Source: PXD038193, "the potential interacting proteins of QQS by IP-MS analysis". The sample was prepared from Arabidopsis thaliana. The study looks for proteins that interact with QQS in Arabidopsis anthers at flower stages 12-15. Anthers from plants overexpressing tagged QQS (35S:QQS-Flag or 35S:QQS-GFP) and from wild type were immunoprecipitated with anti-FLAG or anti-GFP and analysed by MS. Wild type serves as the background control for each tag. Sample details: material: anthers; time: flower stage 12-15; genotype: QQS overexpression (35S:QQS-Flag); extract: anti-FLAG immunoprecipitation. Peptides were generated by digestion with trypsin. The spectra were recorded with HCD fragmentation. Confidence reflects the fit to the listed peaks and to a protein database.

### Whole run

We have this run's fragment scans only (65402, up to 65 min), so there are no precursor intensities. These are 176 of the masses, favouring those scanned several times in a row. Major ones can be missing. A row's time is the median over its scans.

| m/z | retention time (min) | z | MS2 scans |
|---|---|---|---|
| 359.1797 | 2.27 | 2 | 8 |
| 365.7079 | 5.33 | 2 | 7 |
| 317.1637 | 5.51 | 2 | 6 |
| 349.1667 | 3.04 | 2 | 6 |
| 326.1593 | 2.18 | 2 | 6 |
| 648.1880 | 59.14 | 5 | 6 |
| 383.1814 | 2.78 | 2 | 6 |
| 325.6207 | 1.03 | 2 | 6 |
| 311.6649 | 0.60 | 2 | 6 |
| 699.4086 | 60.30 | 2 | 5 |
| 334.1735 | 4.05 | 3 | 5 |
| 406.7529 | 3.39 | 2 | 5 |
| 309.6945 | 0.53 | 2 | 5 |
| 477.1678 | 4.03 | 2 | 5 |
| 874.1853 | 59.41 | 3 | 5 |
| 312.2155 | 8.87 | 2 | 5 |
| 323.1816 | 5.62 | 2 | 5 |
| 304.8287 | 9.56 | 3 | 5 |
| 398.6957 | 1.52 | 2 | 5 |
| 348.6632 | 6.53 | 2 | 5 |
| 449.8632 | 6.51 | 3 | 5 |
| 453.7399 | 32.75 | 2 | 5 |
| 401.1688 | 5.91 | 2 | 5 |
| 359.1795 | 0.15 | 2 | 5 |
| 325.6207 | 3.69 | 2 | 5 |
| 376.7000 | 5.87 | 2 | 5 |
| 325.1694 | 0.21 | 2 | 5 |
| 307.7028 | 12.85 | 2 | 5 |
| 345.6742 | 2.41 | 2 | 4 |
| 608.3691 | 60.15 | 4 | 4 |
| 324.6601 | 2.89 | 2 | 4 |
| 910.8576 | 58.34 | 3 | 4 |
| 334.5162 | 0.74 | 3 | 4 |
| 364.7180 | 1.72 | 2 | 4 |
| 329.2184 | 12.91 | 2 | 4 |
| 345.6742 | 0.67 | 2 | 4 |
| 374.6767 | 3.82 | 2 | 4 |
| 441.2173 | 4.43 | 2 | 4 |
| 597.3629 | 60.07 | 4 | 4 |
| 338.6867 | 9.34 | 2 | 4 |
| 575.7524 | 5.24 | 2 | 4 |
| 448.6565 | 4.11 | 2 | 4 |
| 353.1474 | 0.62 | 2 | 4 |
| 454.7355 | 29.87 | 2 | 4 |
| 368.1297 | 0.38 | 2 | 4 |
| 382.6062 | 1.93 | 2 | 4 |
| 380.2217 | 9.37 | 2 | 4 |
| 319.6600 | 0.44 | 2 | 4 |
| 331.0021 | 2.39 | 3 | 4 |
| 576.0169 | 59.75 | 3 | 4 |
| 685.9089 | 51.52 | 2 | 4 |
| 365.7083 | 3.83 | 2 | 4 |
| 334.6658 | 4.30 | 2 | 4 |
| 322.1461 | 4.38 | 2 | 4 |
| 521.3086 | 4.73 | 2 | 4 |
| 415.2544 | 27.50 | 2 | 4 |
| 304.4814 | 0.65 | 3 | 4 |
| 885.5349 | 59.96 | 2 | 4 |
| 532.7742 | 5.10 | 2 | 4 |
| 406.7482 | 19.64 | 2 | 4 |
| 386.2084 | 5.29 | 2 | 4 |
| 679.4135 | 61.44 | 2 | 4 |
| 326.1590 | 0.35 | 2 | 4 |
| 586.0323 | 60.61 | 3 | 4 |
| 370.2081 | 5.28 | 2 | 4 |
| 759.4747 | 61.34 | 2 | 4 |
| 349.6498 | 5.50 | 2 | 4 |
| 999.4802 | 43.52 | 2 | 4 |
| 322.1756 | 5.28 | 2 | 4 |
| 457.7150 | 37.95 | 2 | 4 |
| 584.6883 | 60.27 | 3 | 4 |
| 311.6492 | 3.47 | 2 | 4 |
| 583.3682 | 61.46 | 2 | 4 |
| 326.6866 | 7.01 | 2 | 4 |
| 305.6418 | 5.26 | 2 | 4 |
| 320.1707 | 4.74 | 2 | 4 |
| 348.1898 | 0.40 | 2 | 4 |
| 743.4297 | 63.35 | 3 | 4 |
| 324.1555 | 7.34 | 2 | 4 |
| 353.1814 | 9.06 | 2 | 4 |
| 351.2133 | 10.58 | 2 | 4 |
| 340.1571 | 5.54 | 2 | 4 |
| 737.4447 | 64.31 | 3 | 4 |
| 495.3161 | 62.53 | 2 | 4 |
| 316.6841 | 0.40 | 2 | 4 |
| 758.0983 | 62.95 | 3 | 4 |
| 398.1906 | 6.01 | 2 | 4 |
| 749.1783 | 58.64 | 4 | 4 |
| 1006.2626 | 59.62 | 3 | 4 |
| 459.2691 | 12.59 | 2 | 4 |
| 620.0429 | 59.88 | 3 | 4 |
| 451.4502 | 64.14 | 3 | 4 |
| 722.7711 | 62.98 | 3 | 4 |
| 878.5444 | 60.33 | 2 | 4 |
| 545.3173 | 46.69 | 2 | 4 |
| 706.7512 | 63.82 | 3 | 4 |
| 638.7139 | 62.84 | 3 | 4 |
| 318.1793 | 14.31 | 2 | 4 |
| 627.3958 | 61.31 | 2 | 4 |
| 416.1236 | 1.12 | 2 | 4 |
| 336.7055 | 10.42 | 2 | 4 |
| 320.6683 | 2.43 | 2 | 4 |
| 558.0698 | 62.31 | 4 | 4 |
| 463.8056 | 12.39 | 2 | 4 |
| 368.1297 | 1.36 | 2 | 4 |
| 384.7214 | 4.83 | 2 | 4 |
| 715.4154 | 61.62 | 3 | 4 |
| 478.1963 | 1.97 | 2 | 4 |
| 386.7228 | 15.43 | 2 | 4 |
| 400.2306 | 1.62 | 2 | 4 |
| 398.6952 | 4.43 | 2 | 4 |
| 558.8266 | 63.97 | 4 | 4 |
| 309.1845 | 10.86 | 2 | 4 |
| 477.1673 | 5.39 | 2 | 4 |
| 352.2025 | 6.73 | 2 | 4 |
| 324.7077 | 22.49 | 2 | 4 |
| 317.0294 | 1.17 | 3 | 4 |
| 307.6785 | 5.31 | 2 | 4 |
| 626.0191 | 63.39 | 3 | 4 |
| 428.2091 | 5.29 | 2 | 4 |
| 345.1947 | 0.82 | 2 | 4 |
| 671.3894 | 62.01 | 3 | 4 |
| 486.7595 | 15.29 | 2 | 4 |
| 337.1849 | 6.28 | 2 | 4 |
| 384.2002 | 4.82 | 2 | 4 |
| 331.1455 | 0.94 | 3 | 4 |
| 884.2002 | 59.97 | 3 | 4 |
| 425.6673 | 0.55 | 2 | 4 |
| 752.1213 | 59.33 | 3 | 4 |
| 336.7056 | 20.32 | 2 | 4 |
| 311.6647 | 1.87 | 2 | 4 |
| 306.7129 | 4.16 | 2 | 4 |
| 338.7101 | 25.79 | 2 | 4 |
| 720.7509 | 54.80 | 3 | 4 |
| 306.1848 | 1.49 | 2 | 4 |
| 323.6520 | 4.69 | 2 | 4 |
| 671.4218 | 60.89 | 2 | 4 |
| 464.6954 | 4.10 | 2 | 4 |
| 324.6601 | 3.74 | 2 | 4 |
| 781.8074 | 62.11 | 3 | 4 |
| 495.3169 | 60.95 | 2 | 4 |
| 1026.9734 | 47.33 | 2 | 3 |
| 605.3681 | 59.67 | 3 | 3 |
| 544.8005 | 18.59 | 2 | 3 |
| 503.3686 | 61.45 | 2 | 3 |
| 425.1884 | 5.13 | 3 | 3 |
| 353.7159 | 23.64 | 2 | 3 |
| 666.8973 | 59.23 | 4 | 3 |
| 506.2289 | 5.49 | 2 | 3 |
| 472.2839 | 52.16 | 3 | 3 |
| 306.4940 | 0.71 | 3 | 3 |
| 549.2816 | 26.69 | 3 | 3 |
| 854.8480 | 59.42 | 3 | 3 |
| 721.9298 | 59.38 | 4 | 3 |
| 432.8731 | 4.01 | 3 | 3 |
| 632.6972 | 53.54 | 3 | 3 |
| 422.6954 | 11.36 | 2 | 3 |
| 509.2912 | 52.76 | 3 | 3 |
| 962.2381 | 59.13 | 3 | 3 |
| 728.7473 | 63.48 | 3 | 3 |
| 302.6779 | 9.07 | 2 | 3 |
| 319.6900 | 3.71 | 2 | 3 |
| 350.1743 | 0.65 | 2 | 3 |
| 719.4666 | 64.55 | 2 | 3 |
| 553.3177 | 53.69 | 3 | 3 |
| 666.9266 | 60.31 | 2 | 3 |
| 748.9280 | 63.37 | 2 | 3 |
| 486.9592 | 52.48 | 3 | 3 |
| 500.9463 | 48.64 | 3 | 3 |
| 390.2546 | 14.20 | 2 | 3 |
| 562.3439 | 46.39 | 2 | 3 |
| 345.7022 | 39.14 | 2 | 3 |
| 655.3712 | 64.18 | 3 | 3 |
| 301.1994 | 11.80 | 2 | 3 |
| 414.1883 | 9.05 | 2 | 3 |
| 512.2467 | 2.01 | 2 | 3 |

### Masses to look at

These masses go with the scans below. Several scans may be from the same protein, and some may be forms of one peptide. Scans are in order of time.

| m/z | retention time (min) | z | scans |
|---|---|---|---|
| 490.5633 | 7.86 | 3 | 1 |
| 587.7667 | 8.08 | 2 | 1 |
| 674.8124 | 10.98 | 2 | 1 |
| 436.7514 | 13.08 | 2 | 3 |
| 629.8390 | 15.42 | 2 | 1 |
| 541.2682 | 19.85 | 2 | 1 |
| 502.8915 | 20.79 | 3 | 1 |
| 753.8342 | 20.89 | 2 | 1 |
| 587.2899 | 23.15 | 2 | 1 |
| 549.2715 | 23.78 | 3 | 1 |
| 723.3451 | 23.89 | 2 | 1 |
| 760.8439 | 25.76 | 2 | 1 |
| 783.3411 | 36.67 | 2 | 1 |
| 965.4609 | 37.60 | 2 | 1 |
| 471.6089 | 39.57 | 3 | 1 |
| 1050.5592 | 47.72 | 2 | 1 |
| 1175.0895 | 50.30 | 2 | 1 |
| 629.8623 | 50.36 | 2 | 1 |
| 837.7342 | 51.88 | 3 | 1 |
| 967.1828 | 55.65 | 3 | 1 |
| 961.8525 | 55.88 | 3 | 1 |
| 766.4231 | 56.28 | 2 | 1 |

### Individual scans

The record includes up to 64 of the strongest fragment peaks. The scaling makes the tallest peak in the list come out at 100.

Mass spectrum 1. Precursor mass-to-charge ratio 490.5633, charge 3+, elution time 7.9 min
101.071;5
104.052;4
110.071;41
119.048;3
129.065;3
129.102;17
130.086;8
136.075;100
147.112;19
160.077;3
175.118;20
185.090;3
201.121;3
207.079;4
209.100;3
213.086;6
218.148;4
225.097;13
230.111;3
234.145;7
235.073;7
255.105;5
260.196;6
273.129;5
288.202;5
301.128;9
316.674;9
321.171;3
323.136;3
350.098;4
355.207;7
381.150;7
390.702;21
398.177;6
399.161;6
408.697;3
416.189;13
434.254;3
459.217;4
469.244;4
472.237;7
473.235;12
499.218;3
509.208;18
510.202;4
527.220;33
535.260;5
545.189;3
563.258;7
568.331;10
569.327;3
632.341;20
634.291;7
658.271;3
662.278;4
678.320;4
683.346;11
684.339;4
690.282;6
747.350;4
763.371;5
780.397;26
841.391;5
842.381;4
Assignments: 147.112 (y1), 218.148 (y2), 355.207 (y3), 683.346 (y6), 780.397 (y7), 390.702 (y7++), 472.237 (y8++), 225.097 (b2), 399.161 (b4), 527.220 (b5), 690.282 (b6), 129.102 (y1-H2O), 130.086 (y1-NH3), 201.121 (y2-NH3), 763.371 (y7-NH3), 381.150 (b4-H2O), 509.208 (b5-H2O), 255.105 (b5-H2O++), 185.090 (int PD-CO), 209.100 (int HA), 213.086 (int PD), 563.258 (int PDVNH), 634.291 (int PDVNHA), 101.071 (imm Q), 110.071 (imm H), 136.075 (imm Y)
Best candidate: HSSSQYPDVNHAK
Chance of being right: 0.99

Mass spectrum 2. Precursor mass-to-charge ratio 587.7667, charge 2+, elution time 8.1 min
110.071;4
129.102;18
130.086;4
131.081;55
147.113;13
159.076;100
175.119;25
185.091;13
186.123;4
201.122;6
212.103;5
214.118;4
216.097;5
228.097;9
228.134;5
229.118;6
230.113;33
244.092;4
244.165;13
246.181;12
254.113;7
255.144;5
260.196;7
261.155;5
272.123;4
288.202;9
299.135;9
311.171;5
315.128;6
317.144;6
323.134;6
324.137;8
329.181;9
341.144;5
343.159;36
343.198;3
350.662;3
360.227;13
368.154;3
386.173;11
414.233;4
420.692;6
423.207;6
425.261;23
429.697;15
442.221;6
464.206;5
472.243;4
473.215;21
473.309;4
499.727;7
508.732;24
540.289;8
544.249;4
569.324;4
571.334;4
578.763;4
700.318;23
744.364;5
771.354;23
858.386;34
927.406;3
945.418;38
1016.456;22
Assignments: 175.119 (y1), 288.202 (y2), 425.261 (y3), 540.289 (y4), 700.318 (y5), 350.662 (y5++), 771.354 (y6), 858.386 (y7), 429.697 (y7++), 945.418 (y8), 473.215 (y8++), 1016.456 (y9), 508.732 (y9++), 544.249 (y10++), 159.076 (b2), 230.113 (b3), 317.144 (b4), 420.692 (y7-H2O++), 927.406 (y8-H2O), 464.206 (y8-H2O++), 499.727 (y9-H2O++), 212.103 (b3-H2O), 299.135 (b4-H2O), 131.081 (a2), 578.763 (prec-H2O++), 110.071 (imm H)
Best candidate: SAASSAC[Carbamidomethyl]DHIR
Chance of being right: 0.99

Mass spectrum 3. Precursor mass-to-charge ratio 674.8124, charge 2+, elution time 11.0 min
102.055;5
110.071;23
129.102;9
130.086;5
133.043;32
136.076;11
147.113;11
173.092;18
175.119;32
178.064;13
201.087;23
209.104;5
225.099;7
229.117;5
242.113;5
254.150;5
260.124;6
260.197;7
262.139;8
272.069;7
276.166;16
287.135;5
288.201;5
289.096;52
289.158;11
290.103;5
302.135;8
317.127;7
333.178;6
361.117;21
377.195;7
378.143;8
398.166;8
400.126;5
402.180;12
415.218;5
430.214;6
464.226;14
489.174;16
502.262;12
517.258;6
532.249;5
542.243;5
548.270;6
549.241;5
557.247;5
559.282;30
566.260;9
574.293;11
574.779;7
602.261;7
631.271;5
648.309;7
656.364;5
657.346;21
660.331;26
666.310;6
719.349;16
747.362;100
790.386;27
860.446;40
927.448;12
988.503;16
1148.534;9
Assignments: 175.119 (y1), 276.166 (y2), 502.262 (y4), 559.282 (y5), 660.331 (y6), 747.362 (y7), 860.446 (y8), 988.503 (y9), 1148.534 (y10), 201.087 (b2), 361.117 (b3), 489.174 (b4), 602.261 (b5), 566.260 (y10-NH3++), 173.092 (a2), 289.096 (int C[Carbamidomethyl]Q), 402.180 (int C[Carbamidomethyl]QI), 102.055 (imm E), 133.043 (imm C(cam))
Best candidate: AEC[Carbamidomethyl]QISTGPETR
Chance of being right: 0.99

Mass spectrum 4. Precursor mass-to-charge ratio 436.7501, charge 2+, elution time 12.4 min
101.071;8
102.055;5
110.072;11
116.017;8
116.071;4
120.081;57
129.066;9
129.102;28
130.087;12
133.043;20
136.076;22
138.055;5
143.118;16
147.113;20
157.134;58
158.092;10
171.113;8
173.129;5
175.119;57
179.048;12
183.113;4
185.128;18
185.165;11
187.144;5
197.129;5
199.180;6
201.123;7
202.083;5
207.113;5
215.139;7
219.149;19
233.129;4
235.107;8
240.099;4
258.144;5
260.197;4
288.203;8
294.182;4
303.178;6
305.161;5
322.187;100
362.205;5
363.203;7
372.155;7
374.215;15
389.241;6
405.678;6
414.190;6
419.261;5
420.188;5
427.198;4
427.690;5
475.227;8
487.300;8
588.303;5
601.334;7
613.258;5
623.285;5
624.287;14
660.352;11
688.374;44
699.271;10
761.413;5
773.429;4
Assignments: 175.119 (y1), 303.178 (y2), 374.215 (y3), 487.300 (y4), 688.374 (y6), 185.128 (b2), 158.092 (y1-NH3), 157.134 (a2), 101.071 (imm Q)
Best candidate: ALSNLAQR
Chance of being right: 0.99

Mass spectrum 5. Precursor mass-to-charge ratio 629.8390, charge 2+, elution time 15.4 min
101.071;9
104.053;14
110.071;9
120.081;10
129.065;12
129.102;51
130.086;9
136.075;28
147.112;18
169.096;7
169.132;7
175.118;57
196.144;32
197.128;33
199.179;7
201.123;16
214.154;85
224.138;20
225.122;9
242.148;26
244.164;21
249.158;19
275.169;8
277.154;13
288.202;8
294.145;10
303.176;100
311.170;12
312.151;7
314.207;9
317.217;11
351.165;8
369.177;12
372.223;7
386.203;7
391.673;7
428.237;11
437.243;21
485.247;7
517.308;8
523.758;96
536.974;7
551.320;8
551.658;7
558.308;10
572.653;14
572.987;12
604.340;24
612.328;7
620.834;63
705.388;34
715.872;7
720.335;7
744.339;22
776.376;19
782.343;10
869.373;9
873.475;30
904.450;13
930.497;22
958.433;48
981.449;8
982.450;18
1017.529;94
Assignments: 175.118 (y1), 288.202 (y2), 517.308 (y4), 604.340 (y5), 705.388 (y6), 873.475 (y8), 437.243 (y8++), 930.497 (y9), 1017.529 (y10), 242.148 (b2), 386.203 (b4), 428.237 (y8-H2O++), 224.138 (b2-H2O), 225.122 (b2-NH3), 311.170 (b3-H2O), 312.151 (b3-NH3), 369.177 (b4-NH3), 101.071 (a1), 214.154 (a2), 620.834 (prec-H2O++), 169.096 (int PA), 201.123 (int IS)
Best candidate: QISGPATSTQIR
Chance of being right: 0.99

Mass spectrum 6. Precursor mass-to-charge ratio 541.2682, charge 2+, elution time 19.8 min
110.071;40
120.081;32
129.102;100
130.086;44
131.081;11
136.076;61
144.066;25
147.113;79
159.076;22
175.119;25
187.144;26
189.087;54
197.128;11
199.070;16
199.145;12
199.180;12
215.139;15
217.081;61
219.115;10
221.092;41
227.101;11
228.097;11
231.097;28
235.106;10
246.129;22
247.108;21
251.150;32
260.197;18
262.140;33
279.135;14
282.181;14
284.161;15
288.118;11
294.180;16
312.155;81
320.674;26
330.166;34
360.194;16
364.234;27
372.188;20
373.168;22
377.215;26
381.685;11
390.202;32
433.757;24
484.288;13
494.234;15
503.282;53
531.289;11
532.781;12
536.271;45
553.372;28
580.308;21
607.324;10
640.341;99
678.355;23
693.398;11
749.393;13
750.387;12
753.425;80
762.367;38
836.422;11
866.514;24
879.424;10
Assignments: 175.119 (y1), 531.289 (y4), 678.355 (y5), 749.393 (y6), 836.422 (y7), 159.076 (b2), 228.097 (b3-H2O), 131.081 (a2), 120.081 (imm F)
Best candidate: TGSSAFNELR
Chance of being right: 0.90

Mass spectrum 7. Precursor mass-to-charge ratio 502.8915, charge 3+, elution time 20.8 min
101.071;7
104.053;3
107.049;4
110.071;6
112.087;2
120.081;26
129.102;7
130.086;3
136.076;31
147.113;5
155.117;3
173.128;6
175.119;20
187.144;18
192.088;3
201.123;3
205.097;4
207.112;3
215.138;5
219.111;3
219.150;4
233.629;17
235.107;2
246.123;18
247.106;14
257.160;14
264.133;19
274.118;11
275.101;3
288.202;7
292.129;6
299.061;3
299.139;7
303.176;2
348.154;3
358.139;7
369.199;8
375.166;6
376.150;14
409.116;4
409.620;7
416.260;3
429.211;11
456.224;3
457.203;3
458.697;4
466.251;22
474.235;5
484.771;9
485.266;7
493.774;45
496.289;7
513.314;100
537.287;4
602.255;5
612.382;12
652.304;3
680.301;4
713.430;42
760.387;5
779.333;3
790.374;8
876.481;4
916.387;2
Assignments: 175.119 (y1), 779.333 (y6), 916.387 (y7), 458.697 (y7++), 602.255 (y10++), 680.301 (y12++), 205.097 (b2), 110.071 (imm H), 112.087 (imm R-NH3), 120.081 (imm F)
Best candidate: FGVSAEHSESWDR
Chance of being right: 0.90
Probable co-eluting peptide: QYTVPLQR (2+, m/z 502.78): 292.129 (b2), 303.176 (y2), 416.260 (y3), 513.314 (y4), 612.382 (y5), 713.430 (y6)

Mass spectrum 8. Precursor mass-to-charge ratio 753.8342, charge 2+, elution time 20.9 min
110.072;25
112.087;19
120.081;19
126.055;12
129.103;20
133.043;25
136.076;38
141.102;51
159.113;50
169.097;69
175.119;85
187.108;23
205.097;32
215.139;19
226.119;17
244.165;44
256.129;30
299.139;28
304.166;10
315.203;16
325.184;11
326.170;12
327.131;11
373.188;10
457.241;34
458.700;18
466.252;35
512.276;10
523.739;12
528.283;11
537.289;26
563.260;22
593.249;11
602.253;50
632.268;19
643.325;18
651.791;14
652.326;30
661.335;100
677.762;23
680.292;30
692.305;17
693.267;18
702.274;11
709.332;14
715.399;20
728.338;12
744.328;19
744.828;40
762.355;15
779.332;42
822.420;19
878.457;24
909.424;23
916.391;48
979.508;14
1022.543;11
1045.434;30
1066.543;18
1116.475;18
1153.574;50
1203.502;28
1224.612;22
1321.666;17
Same neutral mass as scan 7, in a different charge state and at about the same time. The peaks in common include scan 7's b2, y1, y6, y7, y7++ and y10++.
Assignments: 175.119 (y1), 563.260 (y4), 692.305 (y5), 779.332 (y6), 916.391 (y7), 458.700 (y7++), 1045.434 (y8), 1116.475 (y9), 1203.502 (y10), 602.253 (y10++), 651.791 (y11++), 205.097 (b2), 304.166 (b3), 728.338 (b7), 593.249 (y10-H2O++), 373.188 (b4-H2O), 744.828 (prec-H2O++), 110.072 (imm H), 112.087 (imm R-NH3), 120.081 (imm F)
Best candidate: FGVSAEHSESWDR
Chance of being right: 0.99

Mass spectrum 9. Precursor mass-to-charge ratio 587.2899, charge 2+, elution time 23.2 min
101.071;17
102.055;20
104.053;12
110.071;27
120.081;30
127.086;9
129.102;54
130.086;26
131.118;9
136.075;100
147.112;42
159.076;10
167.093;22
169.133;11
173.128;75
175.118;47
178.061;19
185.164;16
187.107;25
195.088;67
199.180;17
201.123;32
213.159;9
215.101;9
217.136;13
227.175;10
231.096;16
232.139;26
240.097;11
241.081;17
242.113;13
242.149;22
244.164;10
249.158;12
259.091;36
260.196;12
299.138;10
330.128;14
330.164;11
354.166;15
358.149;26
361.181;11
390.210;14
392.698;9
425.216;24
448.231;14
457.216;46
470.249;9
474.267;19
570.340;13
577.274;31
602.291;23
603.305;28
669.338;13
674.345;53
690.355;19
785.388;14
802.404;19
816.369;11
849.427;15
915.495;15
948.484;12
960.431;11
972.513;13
Assignments: 175.118 (y1), 232.139 (y2), 361.181 (y3), 474.267 (y4), 603.305 (y5), 674.345 (y6), 802.404 (y7), 915.495 (y8), 259.091 (b2), 392.698 (y7-H2O++), 241.081 (b2-H2O), 354.166 (b3-H2O), 102.055 (a1), 231.096 (a2), 101.071 (imm Q)
Best candidate: EELQAELEGR
Chance of being right: 0.99

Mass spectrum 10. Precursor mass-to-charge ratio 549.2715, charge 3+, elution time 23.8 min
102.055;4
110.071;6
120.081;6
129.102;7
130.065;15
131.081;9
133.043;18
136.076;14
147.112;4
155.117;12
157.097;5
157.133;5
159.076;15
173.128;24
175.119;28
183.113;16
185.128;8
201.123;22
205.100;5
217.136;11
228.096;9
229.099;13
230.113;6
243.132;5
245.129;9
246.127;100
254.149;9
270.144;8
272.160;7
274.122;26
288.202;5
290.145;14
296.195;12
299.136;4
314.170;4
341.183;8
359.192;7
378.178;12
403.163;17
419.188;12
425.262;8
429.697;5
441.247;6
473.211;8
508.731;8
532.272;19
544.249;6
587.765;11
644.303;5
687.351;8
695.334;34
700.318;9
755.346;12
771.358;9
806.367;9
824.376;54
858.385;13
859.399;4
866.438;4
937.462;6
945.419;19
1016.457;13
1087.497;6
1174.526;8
Relative to scan 2, this peptide measures about 471.27 Da heavier. Shared peaks include that scan's y6, y7, y7++, y8, y8++, y9, y9++ and y10++.
Assignments: 175.119 (y1), 288.202 (y2), 425.262 (y3), 700.318 (y5), 771.358 (y6), 858.385 (y7), 429.697 (y7++), 945.419 (y8), 473.211 (y8++), 1016.457 (y9), 508.731 (y9++), 1087.497 (y10), 544.249 (y10++), 1174.526 (y11), 587.765 (y11++), 644.303 (y12++), 201.123 (b2), 359.192 (b4), 183.113 (b2-H2O), 270.144 (b3-H2O), 341.183 (b4-H2O), 173.128 (a2), 230.113 (int SAA), 254.149 (int SAL-H2O), 272.160 (int SAL), 110.071 (imm H), 133.043 (imm C(cam))
Best candidate: LSSALSAASSAC[Carbamidomethyl]DHIR
Chance of being right: 0.99
Probable co-eluting peptide: C[Carbamidomethyl]LEYLEDR (2+, m/z 549.25): 274.122 (b2), 290.145 (y2), 403.163 (b3), 419.188 (y3), 532.272 (y4), 695.334 (y5), 824.376 (y6), 937.462 (y7)

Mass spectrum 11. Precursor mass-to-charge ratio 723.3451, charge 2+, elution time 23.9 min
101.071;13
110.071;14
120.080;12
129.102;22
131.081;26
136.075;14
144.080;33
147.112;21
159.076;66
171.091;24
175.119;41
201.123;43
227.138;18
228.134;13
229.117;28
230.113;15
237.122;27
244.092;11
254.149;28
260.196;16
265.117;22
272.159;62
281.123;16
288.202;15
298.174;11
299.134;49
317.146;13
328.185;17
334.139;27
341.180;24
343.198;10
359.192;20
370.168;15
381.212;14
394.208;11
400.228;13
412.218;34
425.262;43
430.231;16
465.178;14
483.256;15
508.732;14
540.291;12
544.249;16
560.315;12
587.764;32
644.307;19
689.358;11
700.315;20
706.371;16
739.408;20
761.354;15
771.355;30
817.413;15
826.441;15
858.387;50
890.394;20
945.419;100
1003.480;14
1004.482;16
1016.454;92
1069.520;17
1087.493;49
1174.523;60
Compared with scan 10, the neutral mass is about 200.12 Da lighter. Shared peaks include scan 10's y8, y9, y9++, y10, y10++, y11, y11++ and y12++. Moved by the same mass: scan 10's b4 to 159.076 (b2 here).
Assignments: 175.119 (y1), 288.202 (y2), 425.262 (y3), 540.291 (y4), 700.315 (y5), 771.355 (y6), 858.387 (y7), 945.419 (y8), 1016.454 (y9), 508.732 (y9++), 1087.493 (y10), 544.249 (y10++), 1174.523 (y11), 587.764 (y11++), 644.307 (y12++), 159.076 (b2), 272.159 (b3), 359.192 (b4), 430.231 (b5), 254.149 (b3-H2O), 341.180 (b4-H2O), 412.218 (b5-H2O), 483.256 (b6-H2O), 131.081 (a2), 201.123 (int LS), 230.113 (int SAA), 317.146 (int SAAS), 343.198 (int ALSA), 110.071 (imm H)
Best candidate: SALSAASSAC[Carbamidomethyl]DHIR
Chance of being right: 0.99

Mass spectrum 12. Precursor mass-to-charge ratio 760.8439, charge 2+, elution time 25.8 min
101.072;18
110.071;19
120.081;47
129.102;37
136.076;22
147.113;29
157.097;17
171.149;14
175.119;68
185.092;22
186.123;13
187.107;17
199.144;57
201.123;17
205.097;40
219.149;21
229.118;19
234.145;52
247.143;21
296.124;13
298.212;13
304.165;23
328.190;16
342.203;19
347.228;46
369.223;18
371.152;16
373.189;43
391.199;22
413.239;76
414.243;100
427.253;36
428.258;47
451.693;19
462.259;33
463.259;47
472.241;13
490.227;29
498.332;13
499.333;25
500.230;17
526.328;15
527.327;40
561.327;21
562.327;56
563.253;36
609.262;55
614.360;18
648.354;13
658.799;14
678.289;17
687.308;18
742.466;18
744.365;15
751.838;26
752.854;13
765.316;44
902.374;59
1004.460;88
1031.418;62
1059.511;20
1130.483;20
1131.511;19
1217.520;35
Assignments: 175.119 (y1), 563.253 (y4), 678.289 (y5), 765.316 (y6), 902.374 (y7), 451.693 (y7++), 1031.418 (y8), 1130.483 (y9), 1217.520 (y10), 609.262 (y10++), 658.799 (y11++), 687.308 (y12++), 205.097 (b2), 304.165 (b3), 391.199 (b4), 373.189 (b4-H2O), 751.838 (prec-H2O++), 110.071 (imm H), 120.081 (imm F)
Best candidate: FGVSVEHSDSWDR
Chance of being right: 0.99

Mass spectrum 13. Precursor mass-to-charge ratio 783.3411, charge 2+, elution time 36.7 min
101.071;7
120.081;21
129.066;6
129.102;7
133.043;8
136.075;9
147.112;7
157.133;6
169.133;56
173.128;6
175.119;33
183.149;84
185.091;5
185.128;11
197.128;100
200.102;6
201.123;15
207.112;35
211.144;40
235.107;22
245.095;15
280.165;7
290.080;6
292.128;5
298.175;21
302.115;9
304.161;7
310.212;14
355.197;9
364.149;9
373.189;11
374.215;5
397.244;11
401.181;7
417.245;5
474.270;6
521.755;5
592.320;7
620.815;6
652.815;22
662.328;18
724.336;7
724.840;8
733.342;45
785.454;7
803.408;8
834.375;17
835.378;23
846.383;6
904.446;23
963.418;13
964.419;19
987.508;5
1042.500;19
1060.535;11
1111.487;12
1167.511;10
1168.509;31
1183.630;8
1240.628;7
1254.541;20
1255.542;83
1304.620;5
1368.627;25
Assignments: 147.112 (y1), 846.383 (y6), 1042.500 (y8), 521.755 (y8++), 235.107 (b2), 364.149 (b3), 129.102 (y1-H2O), 207.112 (a2), 101.071 (imm Q), 120.081 (imm F), 133.043 (imm C(cam)), 136.075 (imm Y)
Best candidate: SFEC[Carbamidomethyl]PVC[Carbamidomethyl]TQYFK
Chance of being right: 0.90
Probable co-eluting peptide: FAQAQNC[Carbamidomethyl]LLPM[Oxidation]GVTSENVAQR (3+, m/z 784.05): 175.119 (y1), 374.215 (y3), 904.446 (y8), 1060.535 (y10), 1304.620 (y12)

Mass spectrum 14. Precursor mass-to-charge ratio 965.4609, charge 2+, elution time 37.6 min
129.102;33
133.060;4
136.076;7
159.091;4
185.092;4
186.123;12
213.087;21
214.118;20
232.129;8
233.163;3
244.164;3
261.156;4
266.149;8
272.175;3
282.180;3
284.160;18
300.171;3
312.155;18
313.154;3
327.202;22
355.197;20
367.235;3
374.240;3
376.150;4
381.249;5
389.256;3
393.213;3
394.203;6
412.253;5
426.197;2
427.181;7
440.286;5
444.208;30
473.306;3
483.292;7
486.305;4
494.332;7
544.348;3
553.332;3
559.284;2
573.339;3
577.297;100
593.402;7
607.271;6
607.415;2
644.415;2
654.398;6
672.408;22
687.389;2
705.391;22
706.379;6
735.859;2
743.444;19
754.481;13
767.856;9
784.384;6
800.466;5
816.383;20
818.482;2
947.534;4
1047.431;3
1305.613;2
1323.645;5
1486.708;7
Assignments: 133.060 (y1), 232.129 (y2), 444.208 (y4), 607.271 (y5), 214.118 (b2), 327.202 (b3), 440.286 (b4), 1323.645 (b12), 1486.708 (b13), 426.197 (y4-H2O), 427.181 (y4-NH3), 186.123 (a2), 312.155 (int PDV), 376.150 (int YPD), 136.076 (imm Y), 159.091 (imm W)
Best candidate: NVIIWGNHSSSQYPDVN
Chance of being right: 0.90

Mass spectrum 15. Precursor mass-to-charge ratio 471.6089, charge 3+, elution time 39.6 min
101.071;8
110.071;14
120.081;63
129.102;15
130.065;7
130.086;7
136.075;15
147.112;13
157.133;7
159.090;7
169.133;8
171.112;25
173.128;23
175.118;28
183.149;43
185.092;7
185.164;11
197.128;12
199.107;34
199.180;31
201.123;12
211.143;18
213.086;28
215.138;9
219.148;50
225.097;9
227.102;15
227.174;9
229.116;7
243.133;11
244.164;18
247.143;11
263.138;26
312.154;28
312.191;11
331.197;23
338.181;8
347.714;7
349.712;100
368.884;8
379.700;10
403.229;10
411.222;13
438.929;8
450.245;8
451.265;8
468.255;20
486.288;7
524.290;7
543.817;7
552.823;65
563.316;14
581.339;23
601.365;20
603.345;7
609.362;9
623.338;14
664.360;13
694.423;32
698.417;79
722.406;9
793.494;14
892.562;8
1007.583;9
Assignments: no assignments
Best candidate: unassigned

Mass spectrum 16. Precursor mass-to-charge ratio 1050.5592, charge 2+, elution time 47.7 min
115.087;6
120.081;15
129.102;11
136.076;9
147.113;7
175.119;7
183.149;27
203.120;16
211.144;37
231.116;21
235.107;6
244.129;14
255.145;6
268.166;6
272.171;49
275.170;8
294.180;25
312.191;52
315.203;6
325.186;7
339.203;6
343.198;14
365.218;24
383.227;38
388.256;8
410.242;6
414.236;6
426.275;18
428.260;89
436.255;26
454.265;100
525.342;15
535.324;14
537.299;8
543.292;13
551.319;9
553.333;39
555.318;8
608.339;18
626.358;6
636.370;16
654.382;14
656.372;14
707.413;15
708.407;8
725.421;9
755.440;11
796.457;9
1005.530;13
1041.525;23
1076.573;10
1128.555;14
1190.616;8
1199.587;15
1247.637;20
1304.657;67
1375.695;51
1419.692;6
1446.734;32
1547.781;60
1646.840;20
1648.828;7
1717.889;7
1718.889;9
Assignments: 175.119 (y1), 272.171 (y2), 428.260 (y4), 543.292 (y5), 656.372 (y6), 755.440 (y7), 1005.530 (y9), 1076.573 (y10), 1190.616 (y11), 1247.637 (y12), 1304.657 (y13), 1375.695 (y14), 1446.734 (y15), 1547.781 (y16), 1646.840 (y17), 1717.889 (y18), 211.144 (b2), 312.191 (b3), 383.227 (b4), 454.265 (b5), 553.333 (b6), 654.382 (b7), 725.421 (b8), 796.457 (b9), 255.145 (y2-NH3), 294.180 (b3-H2O), 365.218 (b4-H2O), 436.255 (b5-H2O), 535.324 (b6-H2O), 636.370 (b7-H2O), 707.413 (b8-H2O), 183.149 (a2), 525.342 (a6), 244.129 (int TAA), 343.198 (int TAAV), 136.076 (imm Y), 1718.889 (y18 iso1)
Best candidate: PLTAAVTAAGGNASYVLDGVPR
Chance of being right: 0.99

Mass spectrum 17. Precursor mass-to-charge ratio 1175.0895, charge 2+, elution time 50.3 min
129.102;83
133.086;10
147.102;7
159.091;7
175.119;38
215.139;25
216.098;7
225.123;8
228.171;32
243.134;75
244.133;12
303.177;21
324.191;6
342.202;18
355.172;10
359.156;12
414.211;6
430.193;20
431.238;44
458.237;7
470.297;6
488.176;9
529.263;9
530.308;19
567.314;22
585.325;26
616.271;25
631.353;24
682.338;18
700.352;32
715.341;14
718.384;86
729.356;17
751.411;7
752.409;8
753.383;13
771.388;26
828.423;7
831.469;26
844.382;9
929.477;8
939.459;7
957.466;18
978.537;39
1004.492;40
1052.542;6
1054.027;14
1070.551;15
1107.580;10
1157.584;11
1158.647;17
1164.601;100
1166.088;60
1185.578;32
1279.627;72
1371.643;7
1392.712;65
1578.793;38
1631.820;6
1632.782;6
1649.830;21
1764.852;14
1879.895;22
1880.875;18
Assignments: 175.119 (y1), 303.177 (y2), 431.238 (y3), 530.308 (y4), 631.353 (y5), 718.384 (y6), 831.469 (y7), 978.537 (y8), 1107.580 (y9), 1164.601 (y10), 1279.627 (y11), 1392.712 (y12), 1578.793 (y13), 1649.830 (y14), 1764.852 (y15), 1879.895 (y16), 1004.492 (y17++), 1054.027 (y18++), 243.134 (b2), 342.202 (b3), 470.297 (b4), 585.325 (b5), 700.352 (b6), 771.388 (b7), 957.466 (b8), 1070.551 (b9), 1185.578 (b10), 1371.643 (b12), 414.211 (y3-NH3), 225.123 (b2-H2O), 324.191 (b3-H2O), 567.314 (b5-H2O), 682.338 (b6-H2O), 753.383 (b7-H2O), 939.459 (b8-H2O), 1052.542 (b9-H2O), 215.139 (a2), 929.477 (a8), 1157.584 (a10), 1166.088 (prec-H2O++), 228.171 (int VK), 359.156 (int KDD), 430.193 (int KDDA), 488.176 (int DDAW), 159.091 (imm W)
Best candidate: ELVKDDAWLDGEFISTVQQR
Chance of being right: 0.99

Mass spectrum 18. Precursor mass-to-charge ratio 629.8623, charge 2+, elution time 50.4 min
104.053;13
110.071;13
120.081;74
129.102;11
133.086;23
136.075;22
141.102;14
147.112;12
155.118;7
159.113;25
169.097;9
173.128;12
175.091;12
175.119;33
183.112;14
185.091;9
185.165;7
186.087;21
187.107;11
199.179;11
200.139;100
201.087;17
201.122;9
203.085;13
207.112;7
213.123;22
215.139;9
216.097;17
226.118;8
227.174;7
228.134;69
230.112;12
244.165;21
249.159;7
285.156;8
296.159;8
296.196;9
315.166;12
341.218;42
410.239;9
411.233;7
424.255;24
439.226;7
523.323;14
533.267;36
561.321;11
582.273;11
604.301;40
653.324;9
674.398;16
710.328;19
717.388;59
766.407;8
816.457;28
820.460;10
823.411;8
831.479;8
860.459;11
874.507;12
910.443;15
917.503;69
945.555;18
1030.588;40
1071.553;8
Assignments: 175.119 (y1), 561.321 (y5), 674.398 (y6), 874.507 (y8), 945.555 (y9), 201.087 (b2), 296.159 (b3-H2O), 120.081 (imm F)
Best candidate: EAIASIIFAAPR
Chance of being right: 0.85
Probable co-eluting peptide: MAATFVGNSTSIQEMFR (3+, m/z 630.63): 203.085 (b2), 582.273 (y4), 710.328 (y5), 823.411 (y6), 910.443 (y7)

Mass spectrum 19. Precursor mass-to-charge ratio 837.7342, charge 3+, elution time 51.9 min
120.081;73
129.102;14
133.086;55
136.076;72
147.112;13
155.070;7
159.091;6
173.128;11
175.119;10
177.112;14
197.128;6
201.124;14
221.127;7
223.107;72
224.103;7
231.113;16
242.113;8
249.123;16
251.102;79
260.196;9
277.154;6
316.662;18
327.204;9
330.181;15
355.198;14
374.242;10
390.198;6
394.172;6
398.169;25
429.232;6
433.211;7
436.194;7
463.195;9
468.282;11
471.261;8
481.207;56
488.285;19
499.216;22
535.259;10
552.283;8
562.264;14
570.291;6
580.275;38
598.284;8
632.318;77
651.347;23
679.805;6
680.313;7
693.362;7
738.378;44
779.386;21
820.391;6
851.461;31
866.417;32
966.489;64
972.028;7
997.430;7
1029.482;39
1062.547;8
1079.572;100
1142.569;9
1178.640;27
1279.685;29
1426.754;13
Assignments: 175.119 (y1), 436.194 (y3), 632.318 (y5), 316.662 (y5++), 779.386 (y6), 390.198 (y6++), 866.417 (y7), 1029.482 (y8), 1142.569 (y9), 997.430 (b10-H2O), 129.102 (a2), 224.103 (int PSG-H2O), 242.113 (int PSG), 355.198 (int PSGL), 398.169 (int YSF), 468.282 (int PSGLI), 120.081 (imm F), 136.076 (imm Y)
Best candidate: GVYSDGSYSVPSGLIYSFPVTC[Carbamidomethyl]R
Chance of being right: 0.90

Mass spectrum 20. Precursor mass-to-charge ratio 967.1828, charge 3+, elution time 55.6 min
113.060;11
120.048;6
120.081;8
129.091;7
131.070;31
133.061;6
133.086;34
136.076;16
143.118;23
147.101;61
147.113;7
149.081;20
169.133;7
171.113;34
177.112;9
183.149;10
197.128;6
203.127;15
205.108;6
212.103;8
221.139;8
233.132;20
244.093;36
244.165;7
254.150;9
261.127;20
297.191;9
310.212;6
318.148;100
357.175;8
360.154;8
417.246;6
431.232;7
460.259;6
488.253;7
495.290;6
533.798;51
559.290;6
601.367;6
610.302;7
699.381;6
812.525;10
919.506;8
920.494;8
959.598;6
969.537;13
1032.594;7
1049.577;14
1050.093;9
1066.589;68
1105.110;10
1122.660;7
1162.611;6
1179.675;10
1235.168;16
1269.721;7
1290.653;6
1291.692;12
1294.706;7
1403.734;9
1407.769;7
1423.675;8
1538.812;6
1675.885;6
Assignments: 147.113 (y1), 417.246 (y4), 601.367 (y6), 969.537 (y10), 1066.589 (y11), 533.798 (y11++), 1179.675 (y12), 1294.706 (y13), 1538.812 (y15), 1675.885 (y16), 1235.168 (y24++), 1291.692 (y25++), 171.113 (b2), 318.148 (b3), 431.232 (b4), 488.253 (b5), 559.290 (b6), 1105.110 (y21-NH3++), 1162.611 (y22-NH3++), 254.150 (b3-CH4SO), 495.290 (b6-CH4SO), 1290.653 (b25-NH3++), 143.118 (a2), 460.259 (a5), 169.133 (int PV-CO), 197.128 (int PV), 233.132 (int IM[Oxidation]-CO), 244.093 (int DQ), 261.127 (int IM[Oxidation]), 310.212 (int PVI), 357.175 (int LGAD)
Best candidate: GIM[Oxidation]LGADQPVILHMLDIPPAAEALNGVK
Chance of being right: 0.99

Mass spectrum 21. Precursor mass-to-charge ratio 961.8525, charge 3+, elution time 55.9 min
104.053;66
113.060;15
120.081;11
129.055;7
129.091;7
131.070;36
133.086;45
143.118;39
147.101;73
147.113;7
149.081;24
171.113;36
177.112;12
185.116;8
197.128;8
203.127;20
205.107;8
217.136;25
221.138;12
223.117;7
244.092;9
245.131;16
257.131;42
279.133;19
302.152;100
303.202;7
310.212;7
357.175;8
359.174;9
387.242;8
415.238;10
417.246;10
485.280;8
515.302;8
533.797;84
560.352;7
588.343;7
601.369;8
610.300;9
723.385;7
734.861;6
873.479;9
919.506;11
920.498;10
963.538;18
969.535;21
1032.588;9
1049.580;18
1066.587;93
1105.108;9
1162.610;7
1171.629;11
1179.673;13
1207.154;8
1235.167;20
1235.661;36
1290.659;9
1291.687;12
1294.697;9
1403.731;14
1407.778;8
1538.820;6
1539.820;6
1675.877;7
Compared with scan 20, this peptide measures about 15.99 Da lighter. The peaks in common include that scan's y11, y11++, y12, y13, y15, y16, y24++ and y25++. Shifted by that mass: scan 20's b3 to 302.152, b4 to 415.238.
Assignments: 147.113 (y1), 303.202 (y3), 417.246 (y4), 601.369 (y6), 969.535 (y10), 1066.587 (y11), 533.797 (y11++), 1179.673 (y12), 1294.697 (y13), 1407.778 (y14), 1538.820 (y15), 1675.877 (y16), 1049.580 (y20++), 1235.167 (y24++), 1291.687 (y25++), 171.113 (b2), 302.152 (b3), 415.238 (b4), 1105.108 (y21-NH3++), 1162.610 (y22-NH3++), 143.118 (a2), 387.242 (a4), 197.128 (int PV), 217.136 (int IM-CO), 244.092 (int DQ), 245.131 (int IM), 310.212 (int PVI), 357.175 (int LGAD), 560.352 (int PVILH), 104.053 (imm M), 1235.661 (y24++ iso1), 1539.820 (y15 iso1)
Best candidate: GIMLGADQPVILHMLDIPPAAEALNGVK
Chance of being right: 0.99

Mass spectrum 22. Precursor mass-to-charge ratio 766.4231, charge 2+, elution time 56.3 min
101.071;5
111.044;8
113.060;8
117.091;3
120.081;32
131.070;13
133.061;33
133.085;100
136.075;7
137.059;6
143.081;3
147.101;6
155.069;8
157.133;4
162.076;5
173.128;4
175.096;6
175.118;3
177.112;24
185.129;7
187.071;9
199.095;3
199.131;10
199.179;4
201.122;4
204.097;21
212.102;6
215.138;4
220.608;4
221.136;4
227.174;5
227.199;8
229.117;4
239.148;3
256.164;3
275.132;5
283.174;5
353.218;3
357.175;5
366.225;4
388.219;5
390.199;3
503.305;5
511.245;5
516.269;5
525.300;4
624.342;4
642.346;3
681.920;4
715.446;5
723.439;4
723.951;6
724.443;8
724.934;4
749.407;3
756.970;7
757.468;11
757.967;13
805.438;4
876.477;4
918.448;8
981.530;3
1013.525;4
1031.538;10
Assignments: 133.061 (y1), 204.097 (y2), 275.132 (y3), 388.219 (y4), 229.117 (b2), 357.175 (b3), 642.346 (b6), 918.448 (b8), 1031.538 (b9), 187.071 (y2-NH3), 511.245 (b5-H2O), 624.342 (b6-H2O), 1013.525 (b9-H2O), 201.122 (a2), 256.164 (int LAA), 390.199 (int LFE), 101.071 (imm Q), 120.081 (imm F)
Best candidate: IDQATLFELILAAN
Chance of being right: 0.99

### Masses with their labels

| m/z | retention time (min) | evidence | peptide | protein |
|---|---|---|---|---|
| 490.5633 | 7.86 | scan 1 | HSSSQYPDVNHAK | MDH1 |
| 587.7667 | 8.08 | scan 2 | SAASSAC[Carbamidomethyl]DHIR | MDH1 (or a close relative) |
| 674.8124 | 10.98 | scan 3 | AEC[Carbamidomethyl]QISTGPETR | COG5 |
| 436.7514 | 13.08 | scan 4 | ALSNLAQR | COG5 |
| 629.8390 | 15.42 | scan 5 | QISGPATSTQIR | COG5 |
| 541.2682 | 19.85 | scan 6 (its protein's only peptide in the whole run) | TGSSAFNELR | ABCB25 (rests on one peptide) |
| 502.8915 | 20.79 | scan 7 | FGVSAEHSESWDR | a variant or close relative of At2g45300 |
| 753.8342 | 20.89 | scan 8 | FGVSAEHSESWDR | a variant or close relative of At2g45300 |
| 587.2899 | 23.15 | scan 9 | EELQAELEGR | COX5B-2 |
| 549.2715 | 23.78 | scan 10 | LSSALSAASSAC[Carbamidomethyl]DHIR | MDH1 (or a close relative) |
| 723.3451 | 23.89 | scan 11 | SALSAASSAC[Carbamidomethyl]DHIR | MDH1 (or a close relative) |
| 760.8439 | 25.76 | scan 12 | FGVSVEHSDSWDR | At2g45300 |
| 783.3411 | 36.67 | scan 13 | SFEC[Carbamidomethyl]PVC[Carbamidomethyl]TQYFK | COX5B-2 |
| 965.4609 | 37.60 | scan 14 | NVIIWGNHSSSQYPDVN | MDH1 |
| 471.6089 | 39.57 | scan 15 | unknown | - |
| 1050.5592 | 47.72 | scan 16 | PLTAAVTAAGGNASYVLDGVPR | At2g45300 |
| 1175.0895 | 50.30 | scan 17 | ELVKDDAWLDGEFISTVQQR | MDH1 |
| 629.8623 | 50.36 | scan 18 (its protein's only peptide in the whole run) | EAIASIIFAAPR | hypothetical protein (A0A7G2DVX9) (rests on one peptide) |
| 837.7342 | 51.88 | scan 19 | GVYSDGSYSVPSGLIYSFPVTC[Carbamidomethyl]R | MDH1 |
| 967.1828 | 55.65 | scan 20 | GIM[Oxidation]LGADQPVILHMLDIPPAAEALNGVK | MDH1 |
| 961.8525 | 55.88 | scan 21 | GIMLGADQPVILHMLDIPPAAEALNGVK | MDH1 |
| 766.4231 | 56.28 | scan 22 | IDQATLFELILAAN | SKP1A |

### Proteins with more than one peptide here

- Scans 1, 2, 10, 11, 14, 17, 19, 20 and 21: 8 peptides of Malate dehydrogenase 1, cytoplasmic (MDH1, P93819). These scans cover residues 28-55, 181-200, 212-231, 241-256 and 271-293 of its 332 residues. 3 of the peptides could also come from a close relative.
- Scans 3, 4 and 5: 3 peptides of Conserved oligomeric Golgi complex subunit 5 (COG5, Q9C9V9). These scans cover residues 515-546 of its 832 residues.
- Scans 7, 8, 12 and 16: 3 peptides of 3-phosphoshikimate 1-carboxyvinyltransferase, chloroplastic (At2g45300, P05466) or of its close relatives.
- Scans 9 and 13: 2 peptides of Cytochrome c oxidase subunit 5b-2, mitochondrial (COX5B-2, Q9SSB8). These scans cover residues 80-89 and 142-153 of its 171 residues.